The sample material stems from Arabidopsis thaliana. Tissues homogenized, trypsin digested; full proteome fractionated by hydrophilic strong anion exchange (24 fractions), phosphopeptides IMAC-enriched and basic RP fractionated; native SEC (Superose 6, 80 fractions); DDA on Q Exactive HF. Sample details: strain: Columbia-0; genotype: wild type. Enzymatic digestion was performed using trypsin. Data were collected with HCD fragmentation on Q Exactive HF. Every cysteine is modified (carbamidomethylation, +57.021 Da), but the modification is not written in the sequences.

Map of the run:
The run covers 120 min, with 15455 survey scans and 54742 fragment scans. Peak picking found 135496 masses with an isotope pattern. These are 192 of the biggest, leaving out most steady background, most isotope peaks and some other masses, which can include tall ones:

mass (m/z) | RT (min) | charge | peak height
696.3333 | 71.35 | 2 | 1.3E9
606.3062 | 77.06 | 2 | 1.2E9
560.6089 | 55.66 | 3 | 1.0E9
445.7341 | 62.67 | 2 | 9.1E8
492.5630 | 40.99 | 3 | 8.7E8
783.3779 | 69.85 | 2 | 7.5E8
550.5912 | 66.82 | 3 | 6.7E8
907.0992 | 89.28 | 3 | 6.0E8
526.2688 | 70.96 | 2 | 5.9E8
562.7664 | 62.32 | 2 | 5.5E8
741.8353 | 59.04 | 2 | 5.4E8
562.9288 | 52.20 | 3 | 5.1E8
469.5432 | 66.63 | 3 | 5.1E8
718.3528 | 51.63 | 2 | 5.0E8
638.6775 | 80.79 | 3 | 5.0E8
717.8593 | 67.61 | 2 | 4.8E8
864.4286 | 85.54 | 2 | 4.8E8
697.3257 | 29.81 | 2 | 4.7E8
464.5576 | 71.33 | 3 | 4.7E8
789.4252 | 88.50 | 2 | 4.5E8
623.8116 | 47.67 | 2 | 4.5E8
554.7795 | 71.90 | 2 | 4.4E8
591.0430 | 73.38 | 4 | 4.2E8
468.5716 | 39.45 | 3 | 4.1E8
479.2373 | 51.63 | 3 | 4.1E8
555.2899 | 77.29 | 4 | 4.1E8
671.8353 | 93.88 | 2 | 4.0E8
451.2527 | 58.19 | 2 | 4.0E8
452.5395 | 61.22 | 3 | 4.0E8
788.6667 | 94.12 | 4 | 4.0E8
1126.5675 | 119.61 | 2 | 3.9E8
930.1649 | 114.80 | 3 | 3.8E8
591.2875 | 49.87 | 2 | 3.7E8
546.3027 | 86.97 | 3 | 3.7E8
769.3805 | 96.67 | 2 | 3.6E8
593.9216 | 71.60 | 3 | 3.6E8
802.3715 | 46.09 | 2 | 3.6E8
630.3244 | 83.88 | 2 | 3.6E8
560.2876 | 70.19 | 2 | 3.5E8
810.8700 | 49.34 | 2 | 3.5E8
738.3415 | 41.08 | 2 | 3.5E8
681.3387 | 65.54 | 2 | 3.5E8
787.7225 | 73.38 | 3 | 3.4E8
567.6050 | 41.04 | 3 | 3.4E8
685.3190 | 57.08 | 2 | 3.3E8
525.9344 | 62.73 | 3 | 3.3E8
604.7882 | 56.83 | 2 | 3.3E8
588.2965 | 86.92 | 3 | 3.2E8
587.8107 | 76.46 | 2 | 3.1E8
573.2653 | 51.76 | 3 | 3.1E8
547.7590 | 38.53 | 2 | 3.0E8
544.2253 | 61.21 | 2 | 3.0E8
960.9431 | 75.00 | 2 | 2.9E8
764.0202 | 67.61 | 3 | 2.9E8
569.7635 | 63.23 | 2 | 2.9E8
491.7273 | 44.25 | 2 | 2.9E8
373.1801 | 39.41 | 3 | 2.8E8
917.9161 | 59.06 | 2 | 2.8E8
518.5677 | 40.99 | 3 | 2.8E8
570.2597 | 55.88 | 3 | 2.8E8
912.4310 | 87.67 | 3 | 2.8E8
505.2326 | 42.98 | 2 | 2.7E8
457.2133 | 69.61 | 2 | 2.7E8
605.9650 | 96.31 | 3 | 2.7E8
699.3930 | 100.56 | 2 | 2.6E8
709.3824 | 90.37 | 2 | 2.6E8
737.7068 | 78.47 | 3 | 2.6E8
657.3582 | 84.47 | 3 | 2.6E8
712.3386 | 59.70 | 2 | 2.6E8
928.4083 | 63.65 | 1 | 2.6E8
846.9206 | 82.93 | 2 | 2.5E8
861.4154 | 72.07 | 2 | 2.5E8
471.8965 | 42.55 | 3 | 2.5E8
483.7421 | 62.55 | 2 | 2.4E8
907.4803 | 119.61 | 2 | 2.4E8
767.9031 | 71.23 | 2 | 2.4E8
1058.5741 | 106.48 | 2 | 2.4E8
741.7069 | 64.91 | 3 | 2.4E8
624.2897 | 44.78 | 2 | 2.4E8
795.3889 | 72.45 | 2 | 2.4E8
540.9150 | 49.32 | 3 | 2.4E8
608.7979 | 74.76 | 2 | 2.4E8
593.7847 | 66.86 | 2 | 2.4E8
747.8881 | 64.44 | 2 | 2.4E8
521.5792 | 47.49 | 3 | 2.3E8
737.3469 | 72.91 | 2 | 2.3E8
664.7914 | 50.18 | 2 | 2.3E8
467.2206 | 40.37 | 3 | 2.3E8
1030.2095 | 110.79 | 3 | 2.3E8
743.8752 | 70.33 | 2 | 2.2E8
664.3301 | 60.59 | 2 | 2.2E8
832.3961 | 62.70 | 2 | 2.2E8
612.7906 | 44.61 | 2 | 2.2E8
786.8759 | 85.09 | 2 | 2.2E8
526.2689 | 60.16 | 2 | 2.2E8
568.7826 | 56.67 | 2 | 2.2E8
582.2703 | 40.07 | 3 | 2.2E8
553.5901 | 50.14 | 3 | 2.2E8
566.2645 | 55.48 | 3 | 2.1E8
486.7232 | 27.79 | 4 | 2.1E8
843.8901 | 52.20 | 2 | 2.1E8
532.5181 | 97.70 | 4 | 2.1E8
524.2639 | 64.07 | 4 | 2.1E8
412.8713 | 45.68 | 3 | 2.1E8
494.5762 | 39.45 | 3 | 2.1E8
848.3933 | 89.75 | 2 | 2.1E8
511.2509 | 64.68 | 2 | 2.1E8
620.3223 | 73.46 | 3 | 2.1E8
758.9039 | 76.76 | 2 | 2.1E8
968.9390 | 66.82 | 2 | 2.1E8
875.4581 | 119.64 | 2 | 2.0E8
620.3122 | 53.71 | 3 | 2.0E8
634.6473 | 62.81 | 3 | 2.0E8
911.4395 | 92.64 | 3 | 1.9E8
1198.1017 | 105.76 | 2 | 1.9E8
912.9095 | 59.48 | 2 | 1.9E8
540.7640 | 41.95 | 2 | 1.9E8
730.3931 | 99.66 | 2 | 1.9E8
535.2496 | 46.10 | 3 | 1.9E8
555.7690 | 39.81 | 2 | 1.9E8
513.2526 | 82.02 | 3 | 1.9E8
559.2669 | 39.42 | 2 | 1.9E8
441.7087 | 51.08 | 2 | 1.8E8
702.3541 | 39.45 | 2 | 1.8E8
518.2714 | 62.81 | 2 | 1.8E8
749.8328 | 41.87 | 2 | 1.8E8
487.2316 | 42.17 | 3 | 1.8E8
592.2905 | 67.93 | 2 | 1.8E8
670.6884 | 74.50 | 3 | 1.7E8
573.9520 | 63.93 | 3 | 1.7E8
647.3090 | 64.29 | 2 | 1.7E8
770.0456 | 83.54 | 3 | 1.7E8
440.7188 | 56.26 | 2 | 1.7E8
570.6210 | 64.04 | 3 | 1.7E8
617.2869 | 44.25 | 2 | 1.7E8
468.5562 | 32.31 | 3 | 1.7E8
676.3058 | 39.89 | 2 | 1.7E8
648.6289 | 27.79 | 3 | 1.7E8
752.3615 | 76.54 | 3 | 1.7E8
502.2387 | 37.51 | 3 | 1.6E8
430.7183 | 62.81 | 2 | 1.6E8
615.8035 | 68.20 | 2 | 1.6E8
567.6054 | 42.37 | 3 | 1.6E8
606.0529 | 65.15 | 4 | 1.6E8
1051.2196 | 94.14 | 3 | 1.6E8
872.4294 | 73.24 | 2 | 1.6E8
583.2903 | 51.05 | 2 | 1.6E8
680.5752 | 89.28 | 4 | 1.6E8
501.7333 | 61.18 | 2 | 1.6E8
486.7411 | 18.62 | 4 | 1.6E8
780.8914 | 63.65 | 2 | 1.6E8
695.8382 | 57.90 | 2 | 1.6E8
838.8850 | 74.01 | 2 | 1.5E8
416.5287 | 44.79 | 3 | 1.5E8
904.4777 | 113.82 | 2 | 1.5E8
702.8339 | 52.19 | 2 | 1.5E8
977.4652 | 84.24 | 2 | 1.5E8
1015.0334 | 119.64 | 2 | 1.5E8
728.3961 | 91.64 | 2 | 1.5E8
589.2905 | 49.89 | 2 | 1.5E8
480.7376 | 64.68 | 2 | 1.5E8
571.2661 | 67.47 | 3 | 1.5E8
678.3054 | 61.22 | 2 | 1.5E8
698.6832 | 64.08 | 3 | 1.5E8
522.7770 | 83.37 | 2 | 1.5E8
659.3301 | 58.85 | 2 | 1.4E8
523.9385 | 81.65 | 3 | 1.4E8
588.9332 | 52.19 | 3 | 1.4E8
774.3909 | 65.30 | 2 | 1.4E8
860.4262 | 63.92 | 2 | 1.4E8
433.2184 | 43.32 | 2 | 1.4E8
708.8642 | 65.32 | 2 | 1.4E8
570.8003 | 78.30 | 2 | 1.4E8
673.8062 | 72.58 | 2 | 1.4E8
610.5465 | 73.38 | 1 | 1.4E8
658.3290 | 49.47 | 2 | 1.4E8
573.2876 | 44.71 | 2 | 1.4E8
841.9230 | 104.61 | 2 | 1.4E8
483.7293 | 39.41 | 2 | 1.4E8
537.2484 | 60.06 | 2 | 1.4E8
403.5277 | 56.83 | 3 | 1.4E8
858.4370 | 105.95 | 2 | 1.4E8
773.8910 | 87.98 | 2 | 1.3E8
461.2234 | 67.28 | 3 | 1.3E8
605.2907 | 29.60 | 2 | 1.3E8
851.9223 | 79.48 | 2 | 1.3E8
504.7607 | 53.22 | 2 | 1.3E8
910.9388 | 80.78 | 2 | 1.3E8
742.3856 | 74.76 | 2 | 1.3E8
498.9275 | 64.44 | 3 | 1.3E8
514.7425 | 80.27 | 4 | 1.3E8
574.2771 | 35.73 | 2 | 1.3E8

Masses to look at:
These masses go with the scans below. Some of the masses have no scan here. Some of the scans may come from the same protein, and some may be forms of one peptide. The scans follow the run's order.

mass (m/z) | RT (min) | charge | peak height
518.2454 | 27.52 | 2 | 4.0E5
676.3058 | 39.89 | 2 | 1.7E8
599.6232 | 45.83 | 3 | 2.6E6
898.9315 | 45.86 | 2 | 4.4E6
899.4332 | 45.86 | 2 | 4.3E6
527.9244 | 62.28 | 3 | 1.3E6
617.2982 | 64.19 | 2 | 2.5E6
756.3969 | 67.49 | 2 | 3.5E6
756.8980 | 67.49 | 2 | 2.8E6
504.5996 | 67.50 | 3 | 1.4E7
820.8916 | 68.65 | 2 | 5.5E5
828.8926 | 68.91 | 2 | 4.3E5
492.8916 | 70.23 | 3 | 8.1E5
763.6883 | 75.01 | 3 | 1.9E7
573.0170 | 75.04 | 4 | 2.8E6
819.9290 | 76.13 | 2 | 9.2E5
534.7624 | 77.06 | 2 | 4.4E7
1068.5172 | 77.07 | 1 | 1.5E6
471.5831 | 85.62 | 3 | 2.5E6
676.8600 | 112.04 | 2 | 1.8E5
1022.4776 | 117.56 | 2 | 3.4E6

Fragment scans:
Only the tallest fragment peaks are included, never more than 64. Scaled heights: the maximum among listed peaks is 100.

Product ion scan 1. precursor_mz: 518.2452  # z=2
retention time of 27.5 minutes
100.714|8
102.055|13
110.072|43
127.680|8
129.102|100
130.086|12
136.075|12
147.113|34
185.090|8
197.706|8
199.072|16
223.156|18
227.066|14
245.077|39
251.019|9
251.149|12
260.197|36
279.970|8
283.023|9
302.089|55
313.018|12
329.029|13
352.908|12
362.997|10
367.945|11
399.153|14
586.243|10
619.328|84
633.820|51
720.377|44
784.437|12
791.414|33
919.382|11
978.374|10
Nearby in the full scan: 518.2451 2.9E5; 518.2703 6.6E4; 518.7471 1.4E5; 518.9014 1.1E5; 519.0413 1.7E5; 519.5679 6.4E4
Call: EDATTEEIK
P(correct): 99%
Fragment ions: {"102.055": "a1+", "129.102": "y1-H2O+", "130.086": "y1-NH3+", "147.113": "y1+", "227.066": "b2-H2O+", "245.077": "b2+", "260.197": "y2+", "399.153": "b4-H2O+", "619.328": "y5+", "720.377": "y6+", "791.414": "y7+"}

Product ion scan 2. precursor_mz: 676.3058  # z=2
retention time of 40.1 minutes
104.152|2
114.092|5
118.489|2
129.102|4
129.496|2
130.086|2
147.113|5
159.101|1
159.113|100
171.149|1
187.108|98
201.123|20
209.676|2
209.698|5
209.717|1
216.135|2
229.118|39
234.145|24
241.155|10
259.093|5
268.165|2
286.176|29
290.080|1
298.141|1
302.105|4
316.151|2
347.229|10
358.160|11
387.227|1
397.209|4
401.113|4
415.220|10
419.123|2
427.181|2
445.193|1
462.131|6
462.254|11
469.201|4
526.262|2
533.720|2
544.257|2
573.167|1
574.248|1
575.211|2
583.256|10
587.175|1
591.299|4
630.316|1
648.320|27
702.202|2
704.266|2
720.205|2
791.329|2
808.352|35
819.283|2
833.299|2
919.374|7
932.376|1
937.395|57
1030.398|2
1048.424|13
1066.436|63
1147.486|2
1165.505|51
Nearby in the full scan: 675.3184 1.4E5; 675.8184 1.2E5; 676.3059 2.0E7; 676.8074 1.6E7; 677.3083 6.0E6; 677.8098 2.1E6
Call: SVVEECGEDISK
P(correct): 99%
Fragment ions: {"129.102": "y1-H2O+", "130.086": "y1-NH3+", "147.113": "y1+", "159.113": "a2+", "187.108": "b2+", "201.123": "internal IS", "216.135": "y2-H2O+", "229.118": "internal VE", "234.145": "y2+", "259.093": "internal EE", "268.165": "b3-H2O+", "286.176": "b3+", "290.080": "internal EC", "316.151": "y6-NH3++", "347.229": "y3+", "358.160": "internal VEE", "397.209": "b4-H2O+", "401.113": "internal EEC-H2O", "415.220": "b4+", "419.123": "internal EEC", "445.193": "internal EDIS", "462.131": "internal CGED", "462.254": "y4+", "469.201": "y8++", "533.720": "y9++", "544.257": "b5+", "574.248": "y10-H2O++", "583.256": "y10++", "591.299": "y5+", "630.316": "y6-H2O+", "648.320": "y6+", "791.329": "y7-NH3+", "808.352": "y7+", "919.374": "y8-H2O+", "937.395": "y8+", "1048.424": "y9-H2O+", "1066.436": "y9+", "1147.486": "y10-H2O+", "1165.505": "y10+"}

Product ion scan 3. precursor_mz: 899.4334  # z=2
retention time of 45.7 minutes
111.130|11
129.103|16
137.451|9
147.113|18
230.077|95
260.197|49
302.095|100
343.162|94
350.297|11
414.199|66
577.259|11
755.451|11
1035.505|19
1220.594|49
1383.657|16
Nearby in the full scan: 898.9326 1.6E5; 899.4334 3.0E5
Call: DNIAYGKEDATTEEIK via the M+1 peak
P(correct): 90%
Fragment ions: {"129.103": "y1-H2O+", "147.113": "y1+", "230.077": "b2+", "260.197": "y2+", "343.162": "b3+", "414.199": "b4+", "577.259": "b5+", "1220.594": "y11+", "1383.657": "y12+"}

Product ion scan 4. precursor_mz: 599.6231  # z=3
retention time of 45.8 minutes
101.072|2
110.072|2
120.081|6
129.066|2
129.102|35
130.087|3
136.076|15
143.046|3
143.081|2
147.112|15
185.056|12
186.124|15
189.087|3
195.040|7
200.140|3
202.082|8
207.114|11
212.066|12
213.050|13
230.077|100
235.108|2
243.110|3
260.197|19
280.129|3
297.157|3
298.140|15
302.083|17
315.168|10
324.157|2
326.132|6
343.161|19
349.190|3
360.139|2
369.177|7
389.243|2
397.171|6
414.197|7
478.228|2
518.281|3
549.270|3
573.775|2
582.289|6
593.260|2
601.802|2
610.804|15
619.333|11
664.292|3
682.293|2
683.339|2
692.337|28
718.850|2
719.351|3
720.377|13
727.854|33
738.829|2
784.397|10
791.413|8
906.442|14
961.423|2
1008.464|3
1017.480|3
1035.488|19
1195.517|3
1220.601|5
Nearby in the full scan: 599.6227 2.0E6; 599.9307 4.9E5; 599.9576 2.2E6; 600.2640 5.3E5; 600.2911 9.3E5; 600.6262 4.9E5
Relative to scan 1, this peptide measures about 761.37 Da heavier. The peaks in common include scan 1's y1+, y2+, y5+, y6+ and y7+.
Call: DNIAYGKEDATTEEIK
P(correct): 99%
Fragment ions: {"129.102": "y1-H2O+", "130.087": "y1-NH3+", "136.076": "imm(Y)", "147.112": "y1+", "186.124": "internal GK", "202.082": "a2+", "207.114": "internal AY-CO", "212.066": "b2-H2O+", "213.050": "b2-NH3+", "230.077": "b2+", "235.108": "internal AY", "260.197": "y2+", "315.168": "a3+", "326.132": "b3-NH3+", "343.161": "b3+", "349.190": "internal YGK", "360.139": "internal TEE", "389.243": "y3+", "397.171": "b4-NH3+", "414.197": "b4+", "478.228": "internal YGKE", "518.281": "y4+", "573.775": "y10-NH3++", "582.289": "y10++", "601.802": "y11-H2O++", "610.804": "y11++", "619.333": "y5+", "692.337": "y12++", "718.850": "y13-H2O++", "719.351": "y13-H2O++ iso1", "720.377": "y6+", "727.854": "y13++", "784.397": "y14++", "791.413": "y7+", "906.442": "y8+", "1017.480": "y9-H2O+", "1035.488": "y9+", "1220.601": "y11+"}

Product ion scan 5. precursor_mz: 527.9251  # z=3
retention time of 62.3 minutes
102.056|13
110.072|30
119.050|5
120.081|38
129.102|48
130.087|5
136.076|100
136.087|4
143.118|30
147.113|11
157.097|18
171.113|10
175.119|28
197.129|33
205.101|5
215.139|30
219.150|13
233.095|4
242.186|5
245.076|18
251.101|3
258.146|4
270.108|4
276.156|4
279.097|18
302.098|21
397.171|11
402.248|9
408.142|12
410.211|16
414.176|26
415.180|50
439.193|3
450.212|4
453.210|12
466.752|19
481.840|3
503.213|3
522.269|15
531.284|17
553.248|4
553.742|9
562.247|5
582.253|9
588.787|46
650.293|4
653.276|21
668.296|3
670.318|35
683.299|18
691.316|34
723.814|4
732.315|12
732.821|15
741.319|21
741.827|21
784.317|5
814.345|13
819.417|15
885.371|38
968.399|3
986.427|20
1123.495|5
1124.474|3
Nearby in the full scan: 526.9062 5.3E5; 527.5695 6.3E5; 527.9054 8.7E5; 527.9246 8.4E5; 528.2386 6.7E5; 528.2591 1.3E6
Call: ELYDELKCENIR
P(correct): 99%
Fragment ions: {"102.056": "a1+", "136.076": "imm(Y)", "175.119": "y1+", "215.139": "a2+", "402.248": "y3+", "408.142": "internal YDE", "410.211": "y6++", "466.752": "y7++", "503.213": "b4-H2O+", "522.269": "y8-H2O++", "531.284": "y4+", "582.253": "b9-NH3++", "588.787": "y9++", "670.318": "y10++", "691.316": "y5+", "819.417": "y6+"}

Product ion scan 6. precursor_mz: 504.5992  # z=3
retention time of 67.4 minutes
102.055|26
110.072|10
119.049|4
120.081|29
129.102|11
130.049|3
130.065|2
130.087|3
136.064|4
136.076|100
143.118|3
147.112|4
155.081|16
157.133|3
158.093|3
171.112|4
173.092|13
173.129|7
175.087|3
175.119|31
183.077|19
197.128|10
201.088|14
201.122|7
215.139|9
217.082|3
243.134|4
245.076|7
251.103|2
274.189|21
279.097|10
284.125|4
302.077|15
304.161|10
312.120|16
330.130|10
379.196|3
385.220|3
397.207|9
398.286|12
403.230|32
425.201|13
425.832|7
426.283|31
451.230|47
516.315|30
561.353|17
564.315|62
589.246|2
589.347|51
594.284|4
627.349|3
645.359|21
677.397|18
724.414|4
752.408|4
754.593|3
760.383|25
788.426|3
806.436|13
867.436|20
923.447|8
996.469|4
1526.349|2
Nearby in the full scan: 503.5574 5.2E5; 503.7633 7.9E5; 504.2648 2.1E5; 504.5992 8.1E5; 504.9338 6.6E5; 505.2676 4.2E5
Call: RIGVYYDEIEVR
P(correct): 99%
Fragment ions: {"102.055": "imm(E)", "136.076": "imm(Y)", "143.118": "internal IG-CO", "158.093": "y1-NH3+", "171.112": "internal IG", "175.119": "y1+", "215.139": "internal EI-CO", "217.082": "internal DE-CO", "243.134": "internal EI", "245.076": "internal DE", "251.103": "internal YD-CO", "274.189": "y2+", "279.097": "internal YD", "385.220": "y3-H2O+", "398.286": "a4+", "403.230": "y3+", "426.283": "b4+", "516.315": "y4+", "561.353": "a5+", "589.347": "b5+", "627.349": "y5-H2O+", "645.359": "y5+", "724.414": "a6+", "752.408": "b6+", "760.383": "y6+", "867.436": "b7+", "923.447": "y7+"}
Apparently also in the isolation window: EAEILFER, 2+, precursor 503.76. Ions: b2+ 201.088, y2+ 304.161, b3+ 330.130, y3+ 451.230, y4+ 564.315, y5+ 677.397, y6+ 806.436

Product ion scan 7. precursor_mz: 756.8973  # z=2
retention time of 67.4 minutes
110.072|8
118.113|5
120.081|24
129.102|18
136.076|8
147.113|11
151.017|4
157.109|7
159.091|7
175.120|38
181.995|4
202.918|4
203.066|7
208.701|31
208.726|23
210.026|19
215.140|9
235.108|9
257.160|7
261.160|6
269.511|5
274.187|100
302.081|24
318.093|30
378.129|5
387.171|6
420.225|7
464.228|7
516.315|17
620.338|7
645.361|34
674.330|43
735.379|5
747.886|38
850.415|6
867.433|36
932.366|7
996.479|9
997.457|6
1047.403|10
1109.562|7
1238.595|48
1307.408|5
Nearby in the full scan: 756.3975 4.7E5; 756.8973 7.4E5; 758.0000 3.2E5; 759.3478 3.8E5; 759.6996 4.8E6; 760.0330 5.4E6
Call: RIGVYYDEIEVR via the M+1 peak
P(correct): 85%
Alternatives: another sequence or form (15%)
Fragment ions: {"136.076": "imm(Y)", "157.109": "y1-H2O+", "175.120": "y1+", "257.160": "y2-NH3+", "274.187": "y2+", "516.315": "y4+", "645.361": "y5+", "735.379": "b6-NH3+", "747.886": "p-NH3++", "850.415": "b7-NH3+", "867.433": "b7+", "996.479": "b8+", "1109.562": "b9+", "1238.595": "b10+"}

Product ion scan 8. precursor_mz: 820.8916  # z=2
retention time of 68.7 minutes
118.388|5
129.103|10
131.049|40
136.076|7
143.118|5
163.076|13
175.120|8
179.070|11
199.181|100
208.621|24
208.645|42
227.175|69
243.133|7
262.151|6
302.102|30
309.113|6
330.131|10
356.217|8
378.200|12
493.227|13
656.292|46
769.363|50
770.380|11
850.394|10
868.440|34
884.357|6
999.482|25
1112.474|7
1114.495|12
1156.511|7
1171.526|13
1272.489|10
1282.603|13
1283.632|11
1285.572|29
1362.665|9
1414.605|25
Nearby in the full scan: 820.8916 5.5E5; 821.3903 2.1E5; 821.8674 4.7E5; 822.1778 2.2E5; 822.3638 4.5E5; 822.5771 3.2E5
Call: ILENGN[Deamidated]MVIYDSSGK
P(correct): 95%
Fragment ions: {"129.103": "y1-H2O+", "136.076": "imm(Y)", "199.181": "a2+", "227.175": "b2+", "243.133": "internal LE", "356.217": "b3+", "378.200": "y4+", "493.227": "y5+", "656.292": "y6+", "769.363": "y7+", "868.440": "y8+", "999.482": "y9+", "1114.495": "y10+", "1171.526": "y11+", "1285.572": "y12+", "1414.605": "y13+"}

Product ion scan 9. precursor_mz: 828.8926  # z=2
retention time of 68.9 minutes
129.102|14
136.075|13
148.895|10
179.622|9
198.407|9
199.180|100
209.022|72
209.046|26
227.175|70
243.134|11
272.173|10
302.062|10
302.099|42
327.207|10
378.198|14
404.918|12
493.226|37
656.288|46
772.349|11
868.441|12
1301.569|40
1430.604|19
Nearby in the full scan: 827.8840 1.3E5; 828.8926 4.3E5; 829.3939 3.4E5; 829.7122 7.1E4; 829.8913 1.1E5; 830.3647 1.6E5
Against scan 8, the neutral mass is about 16.00 Da heavier. The peaks in common include that scan's b2+, y4+, y5+, y6+ and y8+. Moved by the same mass: scan 8's y12+ to 1301.569, y13+ to 1430.604.
Call: ILEN[Deamidated]GNM[Oxidation]VIYDSSGK
P(correct): 90%
Alternatives: ILENGN[Deamidated]M[Oxidation]VIYDSSGK (5%)
Fragment ions for the leading candidate: {"129.102": "y1-H2O+", "136.075": "imm(Y)", "199.180": "a2+", "227.175": "b2+", "243.134": "internal LE", "302.099": "internal EN[Deamidated]G", "378.198": "y4+", "493.226": "y5+", "656.288": "y6+", "772.349": "y14++", "868.441": "y8+", "1301.569": "y12+", "1430.604": "y13+"}

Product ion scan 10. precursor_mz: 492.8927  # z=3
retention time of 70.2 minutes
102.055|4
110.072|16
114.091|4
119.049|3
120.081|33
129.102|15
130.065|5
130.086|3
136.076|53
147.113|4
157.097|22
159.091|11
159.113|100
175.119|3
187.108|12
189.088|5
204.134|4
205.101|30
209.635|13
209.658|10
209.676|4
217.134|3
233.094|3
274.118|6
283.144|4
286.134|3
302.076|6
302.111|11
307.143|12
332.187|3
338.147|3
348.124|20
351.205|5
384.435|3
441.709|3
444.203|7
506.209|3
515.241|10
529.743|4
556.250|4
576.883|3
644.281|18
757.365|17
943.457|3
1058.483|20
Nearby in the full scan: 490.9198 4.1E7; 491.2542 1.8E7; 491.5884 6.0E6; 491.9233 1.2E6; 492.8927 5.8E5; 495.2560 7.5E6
Call: SVTMDWLEAHCK
P(correct): 99%
Fragment ions: {"102.055": "imm(E)", "110.072": "imm(H)", "129.102": "y1-H2O+", "130.086": "y1-NH3+", "147.113": "y1+", "159.091": "imm(W)", "159.113": "a2+", "187.108": "b2+", "205.101": "internal TM-CO", "233.094": "internal TM", "274.118": "internal DW-CO", "302.111": "internal DW", "307.143": "y2+", "338.147": "internal EAH", "348.124": "internal TMD", "444.203": "y3+", "515.241": "y4+", "529.743": "y8++", "644.281": "y5+", "757.365": "y6+", "943.457": "y7+", "1058.483": "y8+"}

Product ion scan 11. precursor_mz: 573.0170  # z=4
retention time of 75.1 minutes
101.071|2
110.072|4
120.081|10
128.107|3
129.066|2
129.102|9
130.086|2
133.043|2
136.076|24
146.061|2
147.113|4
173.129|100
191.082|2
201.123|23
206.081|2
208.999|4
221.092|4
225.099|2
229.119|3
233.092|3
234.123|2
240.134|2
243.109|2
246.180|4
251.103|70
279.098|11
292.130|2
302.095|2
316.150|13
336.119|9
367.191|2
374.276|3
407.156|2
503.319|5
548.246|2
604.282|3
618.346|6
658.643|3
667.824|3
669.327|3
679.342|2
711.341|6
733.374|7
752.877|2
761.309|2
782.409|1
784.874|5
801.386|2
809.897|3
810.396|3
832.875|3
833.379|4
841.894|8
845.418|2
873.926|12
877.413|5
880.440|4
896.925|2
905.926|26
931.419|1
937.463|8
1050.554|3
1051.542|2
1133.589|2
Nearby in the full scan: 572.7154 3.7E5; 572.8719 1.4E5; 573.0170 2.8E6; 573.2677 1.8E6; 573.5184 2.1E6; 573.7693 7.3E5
Call: SLDYGANFSHM[Oxidation]LGFDDEKVK
P(correct): 99%
Fragment ions: {"101.071": "internal GA-CO", "110.072": "imm(H)", "120.081": "imm(F)", "129.066": "internal GA", "129.102": "y1-H2O+", "130.086": "y1-NH3+", "136.076": "imm(Y)", "147.113": "y1+", "173.129": "a2+", "201.123": "b2+", "221.092": "internal YG", "225.099": "internal SH", "229.119": "internal LD", "243.109": "internal GAN", "246.180": "y2+", "251.103": "internal DY-CO", "279.098": "internal DY", "292.130": "internal YGA", "316.150": "b3+", "336.119": "internal DYG", "367.191": "y6++", "374.276": "y3+", "407.156": "internal DYGA", "503.319": "y4+", "604.282": "y16+++", "618.346": "y5+", "658.643": "y17+++", "667.824": "y11++", "679.342": "y12-CH4SO++", "711.341": "y12++", "733.374": "y6+", "752.877": "y13-CH4SO++", "784.874": "y13++", "809.897": "y14-CH4SO++", "810.396": "y14-CH4SO++ iso1", "833.379": "y14-NH3++", "841.894": "y14++", "845.418": "y15-CH4SO++", "873.926": "y16-CH4SO++", "877.413": "y15++", "880.440": "y7+", "896.925": "y16-H2O++", "905.926": "y16++", "937.463": "y8+", "1050.554": "y9+", "1133.589": "y10-CH4SO+"}

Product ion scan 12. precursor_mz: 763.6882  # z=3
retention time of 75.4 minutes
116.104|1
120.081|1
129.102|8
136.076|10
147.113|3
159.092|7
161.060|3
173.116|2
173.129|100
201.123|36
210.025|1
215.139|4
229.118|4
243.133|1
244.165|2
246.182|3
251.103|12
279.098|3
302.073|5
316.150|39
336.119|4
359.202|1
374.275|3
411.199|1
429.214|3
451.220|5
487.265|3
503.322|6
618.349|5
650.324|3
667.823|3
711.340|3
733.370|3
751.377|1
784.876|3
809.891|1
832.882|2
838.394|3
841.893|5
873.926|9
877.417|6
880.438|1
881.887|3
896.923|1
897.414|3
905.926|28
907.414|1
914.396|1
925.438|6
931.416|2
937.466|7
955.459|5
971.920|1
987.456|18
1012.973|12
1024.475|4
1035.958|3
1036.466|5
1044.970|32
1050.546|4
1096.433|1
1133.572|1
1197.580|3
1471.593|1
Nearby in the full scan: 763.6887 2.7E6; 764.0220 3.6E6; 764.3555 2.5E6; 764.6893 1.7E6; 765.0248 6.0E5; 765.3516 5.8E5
Same neutral mass as scan 11, in a different charge state and at about the same time. The peaks in common include scan 11's y8+, y9+, y11++, y12++, y13++, y14++, y15++ and y16++.
Call: SLDYGANFSHM[Oxidation]LGFDDEKVK
P(correct): 99%
Fragment ions: {"120.081": "imm(F)", "129.102": "y1-H2O+", "136.076": "imm(Y)", "147.113": "y1+", "173.129": "a2+", "201.123": "b2+", "229.118": "internal LD", "246.182": "y2+", "251.103": "internal DY-CO", "279.098": "internal DY", "316.150": "b3+", "336.119": "internal DYG", "374.275": "y3+", "503.322": "y4+", "618.349": "y5+", "667.823": "y11++", "711.340": "y12++", "733.370": "y6+", "784.876": "y13++", "809.891": "y14-CH4SO++", "832.882": "y14-H2O++", "841.893": "y14++", "873.926": "y16-CH4SO++", "877.417": "y15++", "880.438": "y7+", "896.923": "y16-H2O++", "897.414": "y16-NH3++", "905.926": "y16++", "937.466": "y8+", "955.459": "y17-CH4SO++", "987.456": "y17++", "1012.973": "y18-CH4SO++", "1035.958": "y18-H2O++", "1036.466": "y18-NH3++", "1044.970": "y18++", "1050.546": "y9+", "1197.580": "y10+"}
Apparently also in the isolation window: ELWVDCDKGYVSSTYQSPR, 3+, precursor 764.02. Ions: b2+ 243.133, y3+ 359.202, b3+ 429.214, y4+ 487.265, y5+ 650.324, y6+ 751.377, y8+ 925.438

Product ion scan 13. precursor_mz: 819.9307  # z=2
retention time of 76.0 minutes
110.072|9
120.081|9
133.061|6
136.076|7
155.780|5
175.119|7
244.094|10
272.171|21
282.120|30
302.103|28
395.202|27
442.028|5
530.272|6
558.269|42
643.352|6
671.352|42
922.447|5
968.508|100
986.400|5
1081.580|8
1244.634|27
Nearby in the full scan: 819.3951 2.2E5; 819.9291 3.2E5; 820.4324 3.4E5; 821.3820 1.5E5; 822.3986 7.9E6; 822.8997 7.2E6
Call: SGHLYIPPEVEEIR
P(correct): 90%
Fragment ions: {"110.072": "imm(H)", "136.076": "imm(Y)", "175.119": "y1+", "282.120": "b3+", "395.202": "b4+", "530.272": "a5+", "558.269": "b5+", "643.352": "a6+", "671.352": "b6+", "968.508": "y8+", "1081.580": "y9+", "1244.634": "y10+"}

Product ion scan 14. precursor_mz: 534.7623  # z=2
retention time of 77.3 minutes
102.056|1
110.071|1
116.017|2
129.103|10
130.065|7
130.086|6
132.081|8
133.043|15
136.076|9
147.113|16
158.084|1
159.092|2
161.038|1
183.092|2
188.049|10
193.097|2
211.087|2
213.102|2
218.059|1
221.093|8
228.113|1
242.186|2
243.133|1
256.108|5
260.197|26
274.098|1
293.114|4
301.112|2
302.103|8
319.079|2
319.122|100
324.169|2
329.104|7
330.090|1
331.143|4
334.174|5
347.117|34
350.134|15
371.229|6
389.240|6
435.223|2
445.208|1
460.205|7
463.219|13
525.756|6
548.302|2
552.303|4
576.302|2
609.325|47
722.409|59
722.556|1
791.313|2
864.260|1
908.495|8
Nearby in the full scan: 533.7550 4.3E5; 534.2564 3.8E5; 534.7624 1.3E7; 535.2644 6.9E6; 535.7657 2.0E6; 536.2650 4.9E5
Call: CWLGYELK
P(correct): 99%
Fragment ions: {"102.056": "imm(E)", "129.103": "y1-H2O+", "130.086": "y1-NH3+", "133.043": "a1+", "136.076": "imm(Y)", "147.113": "y1+", "159.092": "imm(W)", "193.097": "internal GY-CO", "221.093": "internal GY", "242.186": "y2-H2O+", "243.133": "internal EL", "260.197": "y2+", "293.114": "internal YE", "319.122": "a2+", "329.104": "b2-H2O+", "334.174": "internal LGY", "347.117": "b2+", "350.134": "internal GYE", "371.229": "y3-H2O+", "389.240": "y3+", "460.205": "b3+", "463.219": "internal LGYE", "525.756": "p-H2O++", "552.303": "y4+", "609.325": "y5+", "722.409": "y6+", "791.313": "b6-H2O+", "908.495": "y7+"}

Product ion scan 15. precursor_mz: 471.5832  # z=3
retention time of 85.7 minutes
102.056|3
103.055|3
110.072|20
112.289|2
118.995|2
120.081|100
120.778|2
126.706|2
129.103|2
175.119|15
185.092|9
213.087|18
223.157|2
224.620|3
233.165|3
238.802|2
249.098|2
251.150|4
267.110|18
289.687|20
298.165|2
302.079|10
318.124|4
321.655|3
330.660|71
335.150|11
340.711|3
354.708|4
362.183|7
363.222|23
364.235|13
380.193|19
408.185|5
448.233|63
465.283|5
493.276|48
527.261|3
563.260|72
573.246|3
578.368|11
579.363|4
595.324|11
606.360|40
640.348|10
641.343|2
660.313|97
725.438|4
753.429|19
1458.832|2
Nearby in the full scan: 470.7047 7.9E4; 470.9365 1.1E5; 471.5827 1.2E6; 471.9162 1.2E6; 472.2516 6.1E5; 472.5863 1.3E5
Call: LLHELFPDLCR
P(correct): 99%
Fragment ions: {"102.056": "imm(E)", "110.072": "imm(H)", "120.081": "imm(F)", "175.119": "y1+", "185.092": "internal PD-CO", "213.087": "internal PD", "223.157": "internal LH-CO", "224.620": "y3++", "249.098": "internal HE-H2O", "251.150": "internal LH", "267.110": "internal HE", "318.124": "y2-NH3+", "321.655": "y5-H2O++", "330.660": "y5++", "335.150": "y2+", "362.183": "internal LHE-H2O", "364.235": "b3+", "380.193": "internal LHE", "448.233": "y3+", "465.283": "a4+", "493.276": "b4+", "527.261": "internal HELF", "563.260": "y4+", "578.368": "a5+", "606.360": "b5+", "660.313": "y5+", "725.438": "a6+", "753.429": "b6+"}

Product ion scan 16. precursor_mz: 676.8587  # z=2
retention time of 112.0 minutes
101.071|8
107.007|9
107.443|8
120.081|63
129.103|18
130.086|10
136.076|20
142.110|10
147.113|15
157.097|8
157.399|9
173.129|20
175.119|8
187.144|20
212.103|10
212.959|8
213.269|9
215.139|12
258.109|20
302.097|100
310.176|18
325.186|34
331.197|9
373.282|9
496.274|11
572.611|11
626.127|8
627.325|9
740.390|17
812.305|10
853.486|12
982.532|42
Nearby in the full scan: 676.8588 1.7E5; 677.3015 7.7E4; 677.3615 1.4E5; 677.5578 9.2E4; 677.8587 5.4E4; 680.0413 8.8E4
Call: EGAIELLMSVYK
P(correct): 99%
Fragment ions: {"129.103": "y1-H2O+", "130.086": "y1-NH3+", "136.076": "imm(Y)", "147.113": "y1+", "258.109": "b3+", "310.176": "y2+", "496.274": "y4+", "627.325": "y5+", "740.390": "y6+", "853.486": "y7+", "982.532": "y8+"}

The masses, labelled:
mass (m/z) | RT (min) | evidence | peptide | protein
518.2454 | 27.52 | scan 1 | EDATTEEIK | ABCB4
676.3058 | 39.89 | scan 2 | SVVEECGEDISK | CSY4
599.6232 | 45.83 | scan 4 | DNIAYGKEDATTEEIK | ABCB4
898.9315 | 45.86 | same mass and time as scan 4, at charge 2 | DNIAYGKEDATTEEIK | ABCB4
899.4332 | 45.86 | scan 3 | DNIAYGKEDATTEEIK via the M+1 peak | ABCB4
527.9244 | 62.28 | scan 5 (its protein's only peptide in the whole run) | ELYDELKCENIR | RH57 (rests on one peptide)
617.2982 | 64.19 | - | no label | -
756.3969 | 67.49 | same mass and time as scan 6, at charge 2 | RIGVYYDEIEVR | NHL3
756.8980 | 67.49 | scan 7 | RIGVYYDEIEVR via the M+1 peak | NHL3
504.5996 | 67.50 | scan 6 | RIGVYYDEIEVR | NHL3
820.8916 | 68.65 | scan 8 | ILENGN[Deamidated]MVIYDSSGK | At1g78850
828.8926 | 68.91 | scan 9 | ILEN[Deamidated]GNM[Oxidation]VIYDSSGK (site uncertain) | At1g78850
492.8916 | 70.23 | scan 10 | SVTMDWLEAHCK | CSY4
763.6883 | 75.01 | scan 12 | SLDYGANFSHM[Oxidation]LGFDDEKVK | CSY4
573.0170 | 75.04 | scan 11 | SLDYGANFSHM[Oxidation]LGFDDEKVK | CSY4
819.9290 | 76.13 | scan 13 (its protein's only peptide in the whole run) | SGHLYIPPEVEEIR | Ureidoglycolate hydrolase (A0A654EZ82) (rests on one peptide)
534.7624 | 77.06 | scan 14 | CWLGYELK | At1g78850 (or a close relative)
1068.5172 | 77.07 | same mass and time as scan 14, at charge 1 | CWLGYELK | At1g78850 (or a close relative)
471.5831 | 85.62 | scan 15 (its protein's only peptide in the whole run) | LLHELFPDLCR | NAD(P)-binding Rossmann-fold superfamily protein (F4HQ07) (rests on one peptide)
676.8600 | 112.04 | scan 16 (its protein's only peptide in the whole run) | EGAIELLMSVYK | XRN2 (rests on one peptide)
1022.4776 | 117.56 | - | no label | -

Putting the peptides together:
- Scans 1, 3 and 4: 2 peptides of ABC transporter B family member 4 (ABCB4, O80725). These scans cover residues 478-493 of its 1286 residues.
- Scans 2, 10, 11 and 12: 3 peptides of Citrate synthase 4, mitochondrial (CSY4, P20115). These scans cover residues 240-259, 321-332 and 458-469 of its 474 residues.
- Scans 8, 9 and 14: 2 peptides of EP1-like glycoprotein 3 (At1g78850, Q9ZVA4). These scans cover residues 138-152 and 409-416 of its 441 residues. 1 of the peptides could also come from a close relative.